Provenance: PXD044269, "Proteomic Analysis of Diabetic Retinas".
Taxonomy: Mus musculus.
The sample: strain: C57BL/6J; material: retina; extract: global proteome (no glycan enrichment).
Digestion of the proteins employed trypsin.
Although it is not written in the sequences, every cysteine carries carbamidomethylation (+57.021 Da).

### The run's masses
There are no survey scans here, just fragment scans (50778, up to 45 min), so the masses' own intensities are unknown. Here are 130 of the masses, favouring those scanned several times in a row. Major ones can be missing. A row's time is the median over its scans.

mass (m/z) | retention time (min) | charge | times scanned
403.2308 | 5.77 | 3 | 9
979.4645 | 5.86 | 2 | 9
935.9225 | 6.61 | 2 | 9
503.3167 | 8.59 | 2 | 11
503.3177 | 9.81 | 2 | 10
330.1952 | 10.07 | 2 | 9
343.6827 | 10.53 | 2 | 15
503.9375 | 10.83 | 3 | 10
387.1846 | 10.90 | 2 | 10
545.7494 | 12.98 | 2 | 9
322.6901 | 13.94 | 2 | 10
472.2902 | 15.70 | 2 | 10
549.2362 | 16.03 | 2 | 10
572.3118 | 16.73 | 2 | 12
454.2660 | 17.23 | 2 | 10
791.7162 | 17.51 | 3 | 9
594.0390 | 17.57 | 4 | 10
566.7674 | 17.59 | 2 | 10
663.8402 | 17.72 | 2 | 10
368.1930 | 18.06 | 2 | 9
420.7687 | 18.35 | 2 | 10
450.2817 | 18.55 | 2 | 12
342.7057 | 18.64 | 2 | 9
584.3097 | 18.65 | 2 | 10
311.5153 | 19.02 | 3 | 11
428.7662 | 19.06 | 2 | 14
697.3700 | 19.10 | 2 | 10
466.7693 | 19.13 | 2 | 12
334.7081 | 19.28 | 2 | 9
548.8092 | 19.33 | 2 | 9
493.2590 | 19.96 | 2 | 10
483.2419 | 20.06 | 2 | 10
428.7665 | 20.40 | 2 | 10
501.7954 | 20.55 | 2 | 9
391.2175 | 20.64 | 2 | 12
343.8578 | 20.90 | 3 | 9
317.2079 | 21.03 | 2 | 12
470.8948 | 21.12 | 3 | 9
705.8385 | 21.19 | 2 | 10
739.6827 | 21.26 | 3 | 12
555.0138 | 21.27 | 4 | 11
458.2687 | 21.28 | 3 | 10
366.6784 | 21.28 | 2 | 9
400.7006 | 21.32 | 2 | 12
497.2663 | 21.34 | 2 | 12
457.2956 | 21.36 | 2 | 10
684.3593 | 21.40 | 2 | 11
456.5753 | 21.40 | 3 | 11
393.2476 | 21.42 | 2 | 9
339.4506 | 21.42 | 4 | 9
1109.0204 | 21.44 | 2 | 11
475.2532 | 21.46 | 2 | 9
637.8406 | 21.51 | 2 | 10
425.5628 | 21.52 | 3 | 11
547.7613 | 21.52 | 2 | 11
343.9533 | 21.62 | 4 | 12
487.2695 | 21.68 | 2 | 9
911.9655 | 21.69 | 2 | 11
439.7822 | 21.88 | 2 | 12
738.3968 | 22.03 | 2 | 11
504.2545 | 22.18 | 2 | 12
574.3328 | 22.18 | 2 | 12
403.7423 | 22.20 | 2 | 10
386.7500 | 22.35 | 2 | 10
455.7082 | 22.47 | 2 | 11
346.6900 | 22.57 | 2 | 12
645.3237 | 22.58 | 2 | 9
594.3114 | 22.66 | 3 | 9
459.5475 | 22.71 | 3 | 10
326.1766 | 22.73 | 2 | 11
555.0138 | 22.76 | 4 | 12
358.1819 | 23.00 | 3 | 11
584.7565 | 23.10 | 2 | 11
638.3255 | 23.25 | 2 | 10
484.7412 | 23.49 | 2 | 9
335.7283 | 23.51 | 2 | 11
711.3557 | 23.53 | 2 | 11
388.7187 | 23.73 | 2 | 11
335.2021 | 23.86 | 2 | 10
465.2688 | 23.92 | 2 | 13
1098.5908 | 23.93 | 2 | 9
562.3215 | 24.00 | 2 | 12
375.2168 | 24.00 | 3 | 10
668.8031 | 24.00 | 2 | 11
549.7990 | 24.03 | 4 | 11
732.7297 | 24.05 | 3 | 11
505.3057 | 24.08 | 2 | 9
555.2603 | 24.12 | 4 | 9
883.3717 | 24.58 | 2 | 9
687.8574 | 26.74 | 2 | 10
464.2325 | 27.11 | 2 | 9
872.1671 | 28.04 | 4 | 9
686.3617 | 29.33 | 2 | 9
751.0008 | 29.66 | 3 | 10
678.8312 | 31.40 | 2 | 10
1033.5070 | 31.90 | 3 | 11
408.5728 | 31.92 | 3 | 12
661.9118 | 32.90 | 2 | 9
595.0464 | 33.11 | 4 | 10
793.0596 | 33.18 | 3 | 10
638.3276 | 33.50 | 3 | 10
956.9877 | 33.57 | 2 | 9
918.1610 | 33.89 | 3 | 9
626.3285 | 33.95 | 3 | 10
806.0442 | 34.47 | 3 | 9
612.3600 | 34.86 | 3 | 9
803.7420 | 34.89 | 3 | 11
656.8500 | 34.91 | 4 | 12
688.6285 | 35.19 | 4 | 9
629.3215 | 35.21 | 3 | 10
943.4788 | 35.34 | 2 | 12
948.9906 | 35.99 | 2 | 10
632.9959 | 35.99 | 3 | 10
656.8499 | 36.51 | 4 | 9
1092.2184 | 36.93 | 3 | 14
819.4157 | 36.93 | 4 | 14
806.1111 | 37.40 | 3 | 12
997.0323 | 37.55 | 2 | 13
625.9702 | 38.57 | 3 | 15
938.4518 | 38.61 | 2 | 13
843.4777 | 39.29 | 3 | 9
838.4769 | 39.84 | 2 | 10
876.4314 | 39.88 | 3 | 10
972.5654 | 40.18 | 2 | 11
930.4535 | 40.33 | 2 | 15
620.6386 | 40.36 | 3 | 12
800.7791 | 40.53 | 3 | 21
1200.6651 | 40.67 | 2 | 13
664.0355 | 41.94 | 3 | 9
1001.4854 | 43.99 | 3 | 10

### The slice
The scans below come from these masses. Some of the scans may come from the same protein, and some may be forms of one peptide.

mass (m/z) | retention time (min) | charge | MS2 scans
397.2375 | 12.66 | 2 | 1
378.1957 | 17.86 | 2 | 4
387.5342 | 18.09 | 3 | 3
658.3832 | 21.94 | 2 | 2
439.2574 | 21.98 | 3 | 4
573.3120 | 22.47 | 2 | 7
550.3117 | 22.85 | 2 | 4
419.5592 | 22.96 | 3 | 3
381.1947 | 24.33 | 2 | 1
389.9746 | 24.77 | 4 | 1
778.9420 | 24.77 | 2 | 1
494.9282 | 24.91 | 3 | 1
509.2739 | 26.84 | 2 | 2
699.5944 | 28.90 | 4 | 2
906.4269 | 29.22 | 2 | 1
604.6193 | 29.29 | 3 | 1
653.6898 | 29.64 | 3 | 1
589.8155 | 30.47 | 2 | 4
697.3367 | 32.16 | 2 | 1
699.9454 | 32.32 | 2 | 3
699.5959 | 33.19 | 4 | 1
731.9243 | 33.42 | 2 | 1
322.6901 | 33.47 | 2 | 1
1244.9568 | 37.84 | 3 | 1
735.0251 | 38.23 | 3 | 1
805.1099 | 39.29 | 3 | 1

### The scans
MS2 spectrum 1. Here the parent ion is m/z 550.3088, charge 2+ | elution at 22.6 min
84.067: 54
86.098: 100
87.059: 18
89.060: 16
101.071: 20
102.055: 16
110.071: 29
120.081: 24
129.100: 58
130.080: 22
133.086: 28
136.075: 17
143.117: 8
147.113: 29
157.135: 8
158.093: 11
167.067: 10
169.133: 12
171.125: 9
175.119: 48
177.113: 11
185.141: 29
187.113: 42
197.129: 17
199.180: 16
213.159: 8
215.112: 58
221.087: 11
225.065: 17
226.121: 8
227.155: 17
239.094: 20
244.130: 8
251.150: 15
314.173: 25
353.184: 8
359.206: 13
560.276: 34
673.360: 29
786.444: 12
What it could be:
  DVVLIGEQAR, probability 0.90
From: Guanylate cyclase soluble subunit alpha-1 (Gucy1a1, Q9ERL9)
Annotated peaks: 86.10 immonium L/I; 175.12 y1; 560.28 y5; 673.36 y6; 314.17 b3; 101.07 immonium Q; 102.06 immonium E; 786.44 y7; 158.09 y1-NH3

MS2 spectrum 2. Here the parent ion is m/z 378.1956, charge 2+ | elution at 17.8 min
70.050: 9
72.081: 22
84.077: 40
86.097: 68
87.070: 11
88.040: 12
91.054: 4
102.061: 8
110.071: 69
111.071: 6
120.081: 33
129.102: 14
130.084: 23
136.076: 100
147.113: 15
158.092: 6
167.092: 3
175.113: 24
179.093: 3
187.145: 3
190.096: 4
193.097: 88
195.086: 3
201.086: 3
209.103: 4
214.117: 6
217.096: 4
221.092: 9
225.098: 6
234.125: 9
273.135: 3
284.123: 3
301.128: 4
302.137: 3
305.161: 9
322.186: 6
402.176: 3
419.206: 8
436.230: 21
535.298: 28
What it could be:
  GYVFGGR, probability 0.75
From: Kelch domain-containing protein 1 (Klhdc1, Q80YG3), if the peptide is right
Annotated peaks: 136.08 immonium Y; 193.10 a2; 120.08 immonium F; 535.30 y5; 72.08 immonium V; 436.23 y4; 221.09 b2; 419.21 y4-NH3; 158.09 y1-NH3

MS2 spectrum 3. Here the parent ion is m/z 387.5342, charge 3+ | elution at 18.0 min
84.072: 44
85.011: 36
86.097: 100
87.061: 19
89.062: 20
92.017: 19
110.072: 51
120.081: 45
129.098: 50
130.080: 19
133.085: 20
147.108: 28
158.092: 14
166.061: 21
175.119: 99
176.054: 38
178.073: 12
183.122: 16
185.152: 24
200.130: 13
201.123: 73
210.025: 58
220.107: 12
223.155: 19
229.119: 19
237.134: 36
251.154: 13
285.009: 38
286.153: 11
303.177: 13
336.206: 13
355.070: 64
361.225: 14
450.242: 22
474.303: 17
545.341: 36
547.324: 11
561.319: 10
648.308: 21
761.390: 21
What it could be:
  VVHIM(ox)DFQR, probability 0.95
From: Matrin-3 (Matr3, Q8K310)
Annotated peaks: 86.10 immonium L/I; 175.12 y1; 110.07 immonium H; 120.08 immonium F; 450.24 y3; 761.39 y6-CH4SO; 648.31 y5-CH4SO; 158.09 y1-NH3; 303.18 y2; 336.21 b3; 286.15 y2-NH3

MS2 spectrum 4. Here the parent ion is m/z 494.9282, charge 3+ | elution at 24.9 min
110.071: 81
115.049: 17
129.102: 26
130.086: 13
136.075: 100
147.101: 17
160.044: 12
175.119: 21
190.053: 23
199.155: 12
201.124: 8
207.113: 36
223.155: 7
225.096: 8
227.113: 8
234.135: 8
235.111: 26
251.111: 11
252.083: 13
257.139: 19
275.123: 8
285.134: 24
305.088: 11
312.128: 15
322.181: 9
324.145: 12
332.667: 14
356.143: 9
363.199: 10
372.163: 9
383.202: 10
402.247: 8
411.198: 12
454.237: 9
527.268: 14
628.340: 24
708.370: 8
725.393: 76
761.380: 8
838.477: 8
What it could be:
  YAVSSHIPPENIR, probability 0.99
From: Predicted gene 5938 (Gm5938, A2AEN9)
Annotated peaks: 136.08 immonium Y; 110.07 immonium H; 725.39 y6; 207.11 a2; 628.34 y5; 175.12 y1; 257.14 y4-H2O++; 312.13 internal SSH; 411.20 internal VSSH; 363.20 y6++; 402.25 y3; 225.10 internal SH; 708.37 y6-NH3; 838.48 y7

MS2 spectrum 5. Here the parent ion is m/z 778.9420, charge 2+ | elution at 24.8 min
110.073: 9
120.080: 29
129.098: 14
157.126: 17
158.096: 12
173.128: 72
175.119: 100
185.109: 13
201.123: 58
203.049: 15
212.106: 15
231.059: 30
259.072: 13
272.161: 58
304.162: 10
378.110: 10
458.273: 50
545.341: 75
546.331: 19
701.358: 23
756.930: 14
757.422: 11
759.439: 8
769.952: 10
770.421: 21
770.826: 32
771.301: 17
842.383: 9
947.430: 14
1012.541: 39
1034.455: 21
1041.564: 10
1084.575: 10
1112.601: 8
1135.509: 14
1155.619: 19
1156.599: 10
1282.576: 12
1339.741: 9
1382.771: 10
What it could be:
  TVAIAADRVDKIER, probability 0.99
From: Predicted gene 5938 (Gm5938, A2AEN9)
Annotated peaks: 175.12 y1; 545.34 y4; 173.13 a2; 272.16 b3; 201.12 b2; 458.27 y7++; 1012.54 b10; 770.42 p-NH3++; 1155.62 y10-NH3; 1084.58 y9-NH3; 1382.77 b13; 304.16 y2; 1339.74 y12-NH3; 759.44 y6

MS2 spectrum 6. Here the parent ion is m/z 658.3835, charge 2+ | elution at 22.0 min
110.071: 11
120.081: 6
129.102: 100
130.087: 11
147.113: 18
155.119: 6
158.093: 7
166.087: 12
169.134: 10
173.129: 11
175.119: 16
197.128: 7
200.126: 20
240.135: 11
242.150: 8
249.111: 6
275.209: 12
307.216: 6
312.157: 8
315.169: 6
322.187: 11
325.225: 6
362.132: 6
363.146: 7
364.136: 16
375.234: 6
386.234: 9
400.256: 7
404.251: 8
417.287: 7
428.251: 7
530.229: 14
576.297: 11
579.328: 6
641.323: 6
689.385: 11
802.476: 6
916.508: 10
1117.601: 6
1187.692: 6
What it could be:
  KATVNLLGDEKK, probability 0.99
From: Receptor expression-enhancing protein (Reep5, G3X8R0)
Annotated peaks: 129.10 y1-H2O; 147.11 y1; 275.21 y2; 130.09 y1-NH3; 576.30 y5; 689.39 y6; 916.51 y8; 404.25 y3; 400.26 b4; 428.25 internal TVNL; 802.48 y7; 315.17 internal TVN

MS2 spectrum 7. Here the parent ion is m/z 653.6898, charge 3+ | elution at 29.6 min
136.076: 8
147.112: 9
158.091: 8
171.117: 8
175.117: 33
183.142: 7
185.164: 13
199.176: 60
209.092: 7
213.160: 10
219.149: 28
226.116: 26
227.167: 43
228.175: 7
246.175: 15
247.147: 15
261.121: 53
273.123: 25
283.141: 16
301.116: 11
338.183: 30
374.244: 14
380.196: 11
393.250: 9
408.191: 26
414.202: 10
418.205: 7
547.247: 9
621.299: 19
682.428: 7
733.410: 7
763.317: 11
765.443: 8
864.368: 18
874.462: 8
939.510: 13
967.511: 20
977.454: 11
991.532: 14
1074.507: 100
What it could be:
  LIFVLGNKPLTSEENER, probability 0.99
From: Predicted gene 5938 (Gm5938, A2AEN9)
Annotated peaks: 1074.51 y9; 175.12 y1; 864.37 y7; 374.24 b3; 763.32 y6; 977.45 y8; 547.25 y4; 158.09 y1-NH3; 418.21 y3

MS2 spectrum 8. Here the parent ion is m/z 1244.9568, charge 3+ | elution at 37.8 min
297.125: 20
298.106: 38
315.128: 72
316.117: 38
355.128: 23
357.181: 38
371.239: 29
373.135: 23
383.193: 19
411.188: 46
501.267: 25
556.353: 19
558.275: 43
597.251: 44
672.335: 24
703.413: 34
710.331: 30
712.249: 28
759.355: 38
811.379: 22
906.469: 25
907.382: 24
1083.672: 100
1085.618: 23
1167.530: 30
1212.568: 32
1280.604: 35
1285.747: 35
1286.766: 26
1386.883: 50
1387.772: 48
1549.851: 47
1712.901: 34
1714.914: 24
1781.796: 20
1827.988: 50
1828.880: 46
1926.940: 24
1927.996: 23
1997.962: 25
What it could be:
  INEAFIEMATTEDAQAAVDYYTTTPALVFGKPVR, probability 0.60
From: Matrin-3 (Matr3, Q8K310), if the peptide is right
Annotated peaks: 1083.67 y10; 315.13 internal NEA; 1827.99 y16; 1549.85 y14; 411.19 b4-NH3; 357.18 b3; 1285.75 y12; 703.41 y6; 371.24 y3; 556.35 y5

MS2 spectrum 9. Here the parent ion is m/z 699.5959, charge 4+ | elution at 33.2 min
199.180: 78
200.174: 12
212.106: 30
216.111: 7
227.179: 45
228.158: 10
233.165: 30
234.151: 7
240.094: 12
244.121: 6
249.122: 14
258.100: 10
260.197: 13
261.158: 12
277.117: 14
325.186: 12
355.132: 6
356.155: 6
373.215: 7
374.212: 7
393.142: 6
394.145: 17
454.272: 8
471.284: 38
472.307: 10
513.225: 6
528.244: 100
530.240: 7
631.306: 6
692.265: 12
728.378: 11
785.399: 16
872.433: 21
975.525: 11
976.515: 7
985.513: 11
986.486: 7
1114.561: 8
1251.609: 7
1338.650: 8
What it could be:
  IIIFEQENFQGHSHELSGPCPNLK selected as M+1, probability 0.90
From: Beta-crystallin B2 (Crybb2, P62696)
Annotated peaks: 199.18 a2; 227.18 b2; 872.43 y8; 785.40 y7; 249.12 internal FE-CO; 277.12 internal FE; 260.20 y2; 325.19 internal PNL; 728.38 y6; 985.51 y9; 1338.65 y12; 454.27 y4-NH3; 1114.56 y10; 1251.61 y11

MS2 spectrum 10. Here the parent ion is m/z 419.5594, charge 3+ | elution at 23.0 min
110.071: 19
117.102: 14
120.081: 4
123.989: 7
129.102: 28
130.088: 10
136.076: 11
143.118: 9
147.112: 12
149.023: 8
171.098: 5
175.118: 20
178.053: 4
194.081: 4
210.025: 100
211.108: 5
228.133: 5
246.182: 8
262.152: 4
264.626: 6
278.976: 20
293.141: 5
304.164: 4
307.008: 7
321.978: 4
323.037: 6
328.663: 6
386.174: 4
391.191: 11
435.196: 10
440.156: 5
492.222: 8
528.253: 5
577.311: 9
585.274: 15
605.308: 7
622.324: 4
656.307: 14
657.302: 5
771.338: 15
What it could be:
  RYDGLKYDVK, probability 0.99
From: Translin (Tsn, Q62348)
Annotated peaks: 129.10 y1-H2O; 147.11 y1; 136.08 immonium Y; 130.09 y1-NH3; 435.20 b3; 577.31 a5; 492.22 b4; 246.18 y2; 605.31 b5

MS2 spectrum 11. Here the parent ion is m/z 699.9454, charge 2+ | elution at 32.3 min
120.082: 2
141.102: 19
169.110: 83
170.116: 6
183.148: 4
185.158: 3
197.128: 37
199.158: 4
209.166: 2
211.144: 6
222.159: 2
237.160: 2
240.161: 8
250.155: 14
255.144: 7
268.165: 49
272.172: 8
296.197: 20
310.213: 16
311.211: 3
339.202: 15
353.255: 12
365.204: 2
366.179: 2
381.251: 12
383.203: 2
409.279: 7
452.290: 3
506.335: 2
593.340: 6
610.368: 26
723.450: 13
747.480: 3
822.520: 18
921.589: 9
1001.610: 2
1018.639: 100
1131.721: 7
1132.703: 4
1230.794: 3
What it could be:
  APVLPVVLPLQPR, probability 0.99
From: Rod outer segment membrane protein 1 (Rom1, P32958)
Annotated peaks: 1018.64 y9; 268.17 b3; 197.13 internal PV; 610.37 y5; 296.20 internal PVV; 141.10 a2; 822.52 y7; 310.21 internal PVL; 339.20 internal PLQ; 250.16 b3-H2O; 723.45 y6; 353.26 a4; 381.25 b4; 921.59 y8; 272.17 y2; 1131.72 y10; 409.28 internal VLPV; 255.14 y2-NH3; 593.34 y5-NH3; 211.14 internal LP; 183.15 internal LP-CO; 1230.79 y11; 452.29 internal LPLQ; 506.34 internal PVLPV; 1001.61 y9-NH3; 383.20 y3-NH3

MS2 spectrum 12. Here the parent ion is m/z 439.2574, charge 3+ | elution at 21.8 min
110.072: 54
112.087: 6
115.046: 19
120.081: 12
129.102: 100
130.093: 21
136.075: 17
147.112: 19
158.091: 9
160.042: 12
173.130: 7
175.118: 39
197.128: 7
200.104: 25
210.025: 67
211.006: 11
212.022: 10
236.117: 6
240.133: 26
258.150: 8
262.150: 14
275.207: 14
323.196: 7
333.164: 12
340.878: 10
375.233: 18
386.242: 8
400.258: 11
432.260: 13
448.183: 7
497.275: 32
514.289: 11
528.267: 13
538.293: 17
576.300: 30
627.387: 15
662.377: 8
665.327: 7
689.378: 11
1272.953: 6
The same neutral mass as scan 6, at another charge and at about the same time. Shared peaks include that scan's b4, y1, y2, y5 and y6.
What it could be:
  KATVNLLGDEKK, probability 0.99
From: Receptor expression-enhancing protein (Reep5, G3X8R0)
Annotated peaks: 129.10 y1-H2O; 497.28 b5-NH3; 576.30 y5; 147.11 y1; 627.39 b6; 275.21 y2; 514.29 b5; 400.26 b4; 689.38 y6; 386.24 y3-H2O

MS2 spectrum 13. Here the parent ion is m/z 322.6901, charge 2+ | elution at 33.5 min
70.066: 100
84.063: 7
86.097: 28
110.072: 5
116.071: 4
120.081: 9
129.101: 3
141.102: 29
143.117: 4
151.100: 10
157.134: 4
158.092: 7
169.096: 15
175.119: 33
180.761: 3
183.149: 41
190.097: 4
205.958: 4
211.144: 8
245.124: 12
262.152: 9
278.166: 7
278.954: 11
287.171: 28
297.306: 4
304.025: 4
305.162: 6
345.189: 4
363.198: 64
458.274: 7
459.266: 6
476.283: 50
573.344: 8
What it could be:
  APKGGSK, probability 0.70
From: Translocon-associated protein subunit gamma (Ssr3, Q9DCF9), if the peptide is right
Annotated peaks: 70.07 immonium P; 476.28 y5; 141.10 a2; 287.17 y6++; 169.10 b2; 573.34 y6; 278.17 y6-H2O++; 458.27 y5-H2O; 129.10 y1-H2O

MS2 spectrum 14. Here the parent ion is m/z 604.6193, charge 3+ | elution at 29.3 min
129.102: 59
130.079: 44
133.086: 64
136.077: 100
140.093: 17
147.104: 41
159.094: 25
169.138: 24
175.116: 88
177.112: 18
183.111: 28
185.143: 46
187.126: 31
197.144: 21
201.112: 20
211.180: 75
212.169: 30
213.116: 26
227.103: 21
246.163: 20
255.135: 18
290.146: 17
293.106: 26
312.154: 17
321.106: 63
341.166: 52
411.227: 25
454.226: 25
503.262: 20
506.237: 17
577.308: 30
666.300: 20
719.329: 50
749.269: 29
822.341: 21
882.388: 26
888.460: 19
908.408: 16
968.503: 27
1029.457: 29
What it could be:
  ETPENLVFYSENVDR, probability 0.90
From: Predicted gene 5938 (Gm5938, A2AEN9)
Annotated peaks: 136.08 immonium Y; 175.12 y1; 719.33 y6; 1029.46 y8; 882.39 y7; 454.23 internal PENL; 503.26 y4; 666.30 b6-H2O; 506.24 y8-H2O++; 290.15 y2

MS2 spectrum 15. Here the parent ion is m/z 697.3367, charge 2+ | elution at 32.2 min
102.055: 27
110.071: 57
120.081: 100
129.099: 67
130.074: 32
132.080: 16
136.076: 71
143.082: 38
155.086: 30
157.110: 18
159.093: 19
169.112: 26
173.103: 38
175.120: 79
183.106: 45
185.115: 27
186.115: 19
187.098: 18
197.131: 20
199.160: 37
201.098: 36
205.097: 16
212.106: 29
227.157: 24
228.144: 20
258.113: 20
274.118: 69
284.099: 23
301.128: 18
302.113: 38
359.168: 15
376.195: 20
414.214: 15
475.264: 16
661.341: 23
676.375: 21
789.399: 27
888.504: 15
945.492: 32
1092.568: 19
What it could be:
  DWFGVQWVSNR, probability 0.99
From: Rod outer segment membrane protein 1 (Rom1, P32958)
Annotated peaks: 120.08 immonium F; 175.12 y1; 274.12 a2; 302.11 b2; 945.49 y8; 789.40 y6; 661.34 y5; 284.10 b2-H2O; 376.20 y3; 159.09 immonium W; 1092.57 y9; 157.11 y1-H2O; 475.26 y4; 414.21 internal VQW; 359.17 y3-NH3

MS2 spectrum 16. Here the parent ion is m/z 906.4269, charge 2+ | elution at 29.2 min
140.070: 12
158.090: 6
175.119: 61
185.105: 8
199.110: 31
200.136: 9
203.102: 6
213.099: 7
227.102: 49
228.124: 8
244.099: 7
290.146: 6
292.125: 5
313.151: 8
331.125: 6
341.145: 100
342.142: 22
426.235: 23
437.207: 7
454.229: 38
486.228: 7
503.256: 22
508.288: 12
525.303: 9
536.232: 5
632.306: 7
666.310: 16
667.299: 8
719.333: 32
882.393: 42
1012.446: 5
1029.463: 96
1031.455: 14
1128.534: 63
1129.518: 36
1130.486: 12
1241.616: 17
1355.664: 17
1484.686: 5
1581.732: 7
Same neutral mass as scan 14, at another charge and at about the same time. The peaks in common include scan 14's y1, y2, y4, y6, y7 and y8.
What it could be:
  ETPENLVFYSENVDR, probability 0.99
From: Predicted gene 5938 (Gm5938, A2AEN9)
Annotated peaks: 341.15 internal PEN; 1029.46 y8; 1128.53 y9; 175.12 y1; 227.10 internal PE; 882.39 y7; 454.23 internal PENL; 719.33 y6; 503.26 y4; 1241.62 y10; 1355.66 y11; 666.31 b6-H2O; 667.30 b6-NH3; 632.31 y5; 1581.73 y13; 486.23 y4-NH3; 158.09 y1-NH3; 290.15 y2; 331.13 internal SEN; 203.10 a2; 1484.69 y12; 1012.45 y8-NH3

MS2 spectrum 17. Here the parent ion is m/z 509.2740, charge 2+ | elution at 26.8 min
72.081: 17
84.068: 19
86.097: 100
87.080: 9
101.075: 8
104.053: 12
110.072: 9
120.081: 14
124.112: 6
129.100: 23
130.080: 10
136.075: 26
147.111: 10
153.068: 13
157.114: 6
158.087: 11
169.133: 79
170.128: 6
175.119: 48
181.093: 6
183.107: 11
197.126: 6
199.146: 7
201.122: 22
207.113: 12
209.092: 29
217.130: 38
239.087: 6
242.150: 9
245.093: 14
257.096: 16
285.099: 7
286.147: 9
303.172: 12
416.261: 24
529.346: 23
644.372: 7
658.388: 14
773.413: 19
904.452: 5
What it could be:
  LMDELQLR, probability 0.99
From: Rod outer segment membrane protein 1 (Rom1, P32958)
Annotated peaks: 86.10 immonium L/I; 175.12 y1; 416.26 y3; 529.35 y4; 773.41 y6; 658.39 y5; 104.05 immonium M; 904.45 y7

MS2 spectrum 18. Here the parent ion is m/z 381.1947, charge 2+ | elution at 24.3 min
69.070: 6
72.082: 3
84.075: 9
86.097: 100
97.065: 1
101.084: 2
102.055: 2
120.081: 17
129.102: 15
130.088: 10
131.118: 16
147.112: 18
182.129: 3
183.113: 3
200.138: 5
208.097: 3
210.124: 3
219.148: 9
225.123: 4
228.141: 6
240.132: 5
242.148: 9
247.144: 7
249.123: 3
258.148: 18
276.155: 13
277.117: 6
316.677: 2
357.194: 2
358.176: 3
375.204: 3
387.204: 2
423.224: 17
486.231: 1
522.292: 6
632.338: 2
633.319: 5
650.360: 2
What it could be: unknown

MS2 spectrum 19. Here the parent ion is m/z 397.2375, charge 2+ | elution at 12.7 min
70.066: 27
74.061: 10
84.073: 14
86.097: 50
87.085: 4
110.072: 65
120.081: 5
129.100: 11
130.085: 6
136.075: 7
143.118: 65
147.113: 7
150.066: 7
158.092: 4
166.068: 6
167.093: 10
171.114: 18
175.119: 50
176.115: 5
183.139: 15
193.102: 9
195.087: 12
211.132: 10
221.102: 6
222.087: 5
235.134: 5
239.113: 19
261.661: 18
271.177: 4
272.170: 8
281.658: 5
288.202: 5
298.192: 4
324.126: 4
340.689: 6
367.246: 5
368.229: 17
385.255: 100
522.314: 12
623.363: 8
What it could be:
  GLTHPIR, probability 0.99
From: Glutathione S-transferase Mu 1 (Gstm1, P10649)
Annotated peaks: 385.26 y3; 143.12 a2; 110.07 immonium H; 175.12 y1; 86.10 immonium L/I; 70.07 immonium P; 239.11 internal TH; 171.11 b2; 261.66 y4++; 368.23 y3-NH3; 522.31 y4; 74.06 immonium T; 623.36 y5; 221.10 internal TH-H2O; 367.25 y3-H2O; 288.20 y2; 271.18 y2-NH3; 158.09 y1-NH3

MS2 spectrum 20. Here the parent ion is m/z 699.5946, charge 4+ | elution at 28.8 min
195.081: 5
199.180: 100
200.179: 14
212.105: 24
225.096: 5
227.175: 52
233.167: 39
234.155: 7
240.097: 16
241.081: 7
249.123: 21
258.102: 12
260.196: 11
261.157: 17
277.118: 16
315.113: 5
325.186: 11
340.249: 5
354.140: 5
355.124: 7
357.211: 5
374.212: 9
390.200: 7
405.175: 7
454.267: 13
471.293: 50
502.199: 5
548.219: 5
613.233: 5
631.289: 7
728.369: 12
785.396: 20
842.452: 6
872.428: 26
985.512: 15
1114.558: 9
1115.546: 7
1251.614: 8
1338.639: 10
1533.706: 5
What it could be:
  IIIFEQENFQGHSHELSGPCPNLK selected as M+1, probability 0.90
From: Beta-crystallin B2 (Crybb2, P62696)
Annotated peaks: 199.18 a2; 227.18 b2; 471.29 y4; 872.43 y8; 249.12 internal FE-CO; 785.40 y7; 261.16 internal IF; 277.12 internal FE; 985.51 y9; 454.27 y4-NH3; 728.37 y6; 260.20 y2; 325.19 internal PNL; 1338.64 y12; 1114.56 y10; 1251.61 y11; 405.18 internal FEQ; 390.20 internal IFE; 225.10 internal HS; 354.14 internal SHE; 315.11 internal GPC; 357.21 y3-NH3

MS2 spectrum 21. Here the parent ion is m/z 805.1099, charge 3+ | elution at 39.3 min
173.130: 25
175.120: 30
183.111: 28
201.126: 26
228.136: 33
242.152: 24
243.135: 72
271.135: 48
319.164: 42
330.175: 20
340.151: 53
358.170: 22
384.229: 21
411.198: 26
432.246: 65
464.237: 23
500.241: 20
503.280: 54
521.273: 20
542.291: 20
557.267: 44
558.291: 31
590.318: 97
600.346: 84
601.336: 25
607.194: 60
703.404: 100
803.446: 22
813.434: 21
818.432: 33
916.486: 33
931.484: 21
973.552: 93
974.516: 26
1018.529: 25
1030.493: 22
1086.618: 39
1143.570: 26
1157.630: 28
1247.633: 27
What it could be:
  AKEGISINCGLLALGNVISALGDK, probability 0.90
From: Kinesin-like protein KIF21A (Kif21a, Q9QXL2)
Annotated peaks: 703.40 y7; 590.32 y6; 432.25 y4; 503.28 y5; 319.16 y3; 1086.62 y11; 183.11 b2-NH3; 1157.63 y12; 1143.57 b11; 242.15 internal ALG; 1030.49 b10; 813.43 b8

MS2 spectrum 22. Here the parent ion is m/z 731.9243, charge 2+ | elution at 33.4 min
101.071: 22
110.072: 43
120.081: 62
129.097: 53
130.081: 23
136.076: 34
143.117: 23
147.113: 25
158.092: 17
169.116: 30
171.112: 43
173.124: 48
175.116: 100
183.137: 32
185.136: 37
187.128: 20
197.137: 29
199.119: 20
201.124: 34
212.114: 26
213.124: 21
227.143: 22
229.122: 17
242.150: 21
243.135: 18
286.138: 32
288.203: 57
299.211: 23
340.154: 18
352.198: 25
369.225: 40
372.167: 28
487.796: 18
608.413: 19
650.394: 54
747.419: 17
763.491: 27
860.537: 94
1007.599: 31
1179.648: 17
What it could be:
  VALGDFPLPLAPPR, probability 0.99
From: Protein crumbs homolog 2 (Crb2, Q80YA8)
Annotated peaks: 175.12 y1; 860.54 y8; 120.08 immonium F; 650.39 y6; 171.11 b2; 369.23 y3; 286.14 internal LGD; 1007.60 y9; 763.49 y7; 352.20 y3-NH3; 143.12 a2; 242.15 internal ALG; 1179.65 y11; 158.09 y1-NH3

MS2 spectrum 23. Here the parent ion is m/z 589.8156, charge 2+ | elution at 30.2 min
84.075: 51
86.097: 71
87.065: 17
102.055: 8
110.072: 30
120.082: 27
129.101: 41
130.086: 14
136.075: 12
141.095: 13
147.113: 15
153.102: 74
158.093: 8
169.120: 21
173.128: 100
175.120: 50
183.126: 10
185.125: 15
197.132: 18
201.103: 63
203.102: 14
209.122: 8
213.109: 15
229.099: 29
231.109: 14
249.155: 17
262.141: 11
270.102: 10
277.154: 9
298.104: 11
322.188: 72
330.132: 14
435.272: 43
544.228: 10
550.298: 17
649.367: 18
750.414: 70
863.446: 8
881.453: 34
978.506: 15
What it could be:
  SIPMTVDFIR, probability 0.99
From: Hypoxanthine-guanine phosphoribosyltransferase (Hprt1, P00493)
Annotated peaks: 173.13 a2; 86.10 immonium L/I; 750.41 y6; 175.12 y1; 435.27 y3; 881.45 y7; 229.10 internal PM; 120.08 immonium F; 649.37 y5; 550.30 y4; 978.51 y8; 863.45 y7-H2O; 158.09 y1-NH3

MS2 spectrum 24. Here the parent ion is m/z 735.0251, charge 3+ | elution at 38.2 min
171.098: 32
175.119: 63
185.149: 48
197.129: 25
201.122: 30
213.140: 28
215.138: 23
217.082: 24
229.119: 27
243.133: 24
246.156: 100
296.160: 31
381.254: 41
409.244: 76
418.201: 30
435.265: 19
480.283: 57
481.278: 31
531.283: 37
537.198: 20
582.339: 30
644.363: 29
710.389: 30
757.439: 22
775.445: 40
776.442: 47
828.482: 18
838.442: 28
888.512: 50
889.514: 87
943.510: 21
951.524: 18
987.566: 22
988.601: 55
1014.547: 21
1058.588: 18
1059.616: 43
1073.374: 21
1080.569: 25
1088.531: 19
What it could be:
  TDSEIYEDAVELQQFFIR, probability 0.90
From: Protein polybromo-1 (Pbrm1, Q8BSQ9)
Annotated peaks: 175.12 y1; 582.34 y4; 710.39 y5; 838.44 y6; 1080.57 y8; 217.08 b2; 435.27 y3; 951.52 y7

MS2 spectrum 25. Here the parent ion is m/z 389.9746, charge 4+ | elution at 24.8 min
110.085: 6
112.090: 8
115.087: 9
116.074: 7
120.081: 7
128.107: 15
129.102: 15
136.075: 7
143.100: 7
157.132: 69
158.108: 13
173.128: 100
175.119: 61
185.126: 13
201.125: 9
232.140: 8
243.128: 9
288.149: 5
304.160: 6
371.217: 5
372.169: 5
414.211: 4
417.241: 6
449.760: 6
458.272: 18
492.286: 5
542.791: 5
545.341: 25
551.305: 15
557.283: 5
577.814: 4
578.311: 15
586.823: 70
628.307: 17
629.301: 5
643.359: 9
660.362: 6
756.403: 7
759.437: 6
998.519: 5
The same neutral mass as scan 5, in a different charge state and at about the same time. The peaks in common include scan 5's b2, y1, y2, y4, y6 and y7++.
What it could be:
  TVAIAADRVDKIER, probability 0.99
From: Predicted gene 5938 (Gm5938, A2AEN9)
Annotated peaks: 173.13 a2; 586.82 y10++; 157.13 internal AI-CO; 175.12 y1; 545.34 y4; 458.27 y7++; 551.31 y9++; 578.31 y10-NH3++; 185.13 internal AI; 201.13 b2; 643.36 y11++; 660.36 y5; 759.44 y6; 417.24 y3; 304.16 y2; 449.76 y7-NH3++; 371.22 y6-H2O++; 542.79 y9-NH3++; 414.21 internal AADR; 577.81 y10-H2O++

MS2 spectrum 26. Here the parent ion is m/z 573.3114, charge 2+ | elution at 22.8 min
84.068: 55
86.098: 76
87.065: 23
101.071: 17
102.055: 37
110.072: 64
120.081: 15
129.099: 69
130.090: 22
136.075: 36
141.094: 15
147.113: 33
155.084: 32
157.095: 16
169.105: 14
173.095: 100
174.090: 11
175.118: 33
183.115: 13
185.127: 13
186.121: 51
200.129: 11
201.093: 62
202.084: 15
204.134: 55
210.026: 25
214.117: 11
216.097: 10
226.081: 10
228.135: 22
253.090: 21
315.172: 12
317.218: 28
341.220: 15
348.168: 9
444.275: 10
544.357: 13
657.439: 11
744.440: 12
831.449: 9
What it could be:
  NISLSNWRR, probability 0.55
From: Kinesin family member C2 (Kifc2, A0A2R8VHZ2), if the peptide is right
Annotated peaks: 86.10 immonium L/I; 175.12 y1; 228.14 b2; 315.17 b3; 831.45 y6

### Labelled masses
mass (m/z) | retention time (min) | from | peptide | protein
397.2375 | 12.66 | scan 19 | GLTHPIR | Gstm1
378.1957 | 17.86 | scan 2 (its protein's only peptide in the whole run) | GYVFGGR (uncertain) | Klhdc1, if the peptide is right (rests on one peptide)
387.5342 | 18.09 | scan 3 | VVHIM(ox)DFQR | Matr3
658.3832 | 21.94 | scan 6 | KATVNLLGDEKK | Reep5
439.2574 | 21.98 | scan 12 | KATVNLLGDEKK | Reep5
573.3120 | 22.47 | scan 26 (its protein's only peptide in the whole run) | NISLSNWRR (uncertain) | Kifc2, if the peptide is right (rests on one peptide)
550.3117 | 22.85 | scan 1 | DVVLIGEQAR | Gucy1a1
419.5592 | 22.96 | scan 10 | RYDGLKYDVK | Tsn
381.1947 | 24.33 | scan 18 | unassigned | -
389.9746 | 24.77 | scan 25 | TVAIAADRVDKIER | Predicted gene 5938 (A2AEN9)
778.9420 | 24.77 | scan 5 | TVAIAADRVDKIER | Predicted gene 5938 (A2AEN9)
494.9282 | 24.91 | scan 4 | YAVSSHIPPENIR | Predicted gene 5938 (A2AEN9)
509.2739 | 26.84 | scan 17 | LMDELQLR | Rom1
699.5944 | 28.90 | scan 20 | IIIFEQENFQGHSHELSGPCPNLK selected as M+1 | Crybb2
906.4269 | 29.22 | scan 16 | ETPENLVFYSENVDR | Predicted gene 5938 (A2AEN9)
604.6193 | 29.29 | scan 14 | ETPENLVFYSENVDR | Predicted gene 5938 (A2AEN9)
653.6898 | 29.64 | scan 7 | LIFVLGNKPLTSEENER | Predicted gene 5938 (A2AEN9)
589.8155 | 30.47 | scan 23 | SIPMTVDFIR | Hprt1
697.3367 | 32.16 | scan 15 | DWFGVQWVSNR | Rom1
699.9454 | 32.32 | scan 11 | APVLPVVLPLQPR | Rom1
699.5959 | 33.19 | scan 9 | IIIFEQENFQGHSHELSGPCPNLK selected as M+1 | Crybb2
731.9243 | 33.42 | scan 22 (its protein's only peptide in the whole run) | VALGDFPLPLAPPR | Crb2 (rests on one peptide)
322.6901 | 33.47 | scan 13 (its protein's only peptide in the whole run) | APKGGSK (uncertain) | Ssr3, if the peptide is right (rests on one peptide)
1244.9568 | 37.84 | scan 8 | INEAFIEMATTEDAQAAVDYYTTTPALVFGKPVR (uncertain) | Matr3, if the peptide is right
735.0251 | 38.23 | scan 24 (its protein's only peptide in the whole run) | TDSEIYEDAVELQQFFIR | Pbrm1 (rests on one peptide)
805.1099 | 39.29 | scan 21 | AKEGISINCGLLALGNVISALGDK | Kif21a

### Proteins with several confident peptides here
- Scans 4, 5, 7, 14, 16 and 25: 4 peptides of Predicted gene 5938 (Gm5938, A2AEN9). These scans cover residues 24-37, 100-114, 121-137 and 141-153 of its 163 residues.
- Scans 11, 15 and 17: 3 peptides of Rod outer segment membrane protein 1 (Rom1, P32958). These scans cover residues 2-14, 158-165 and 176-186 of its 351 residues.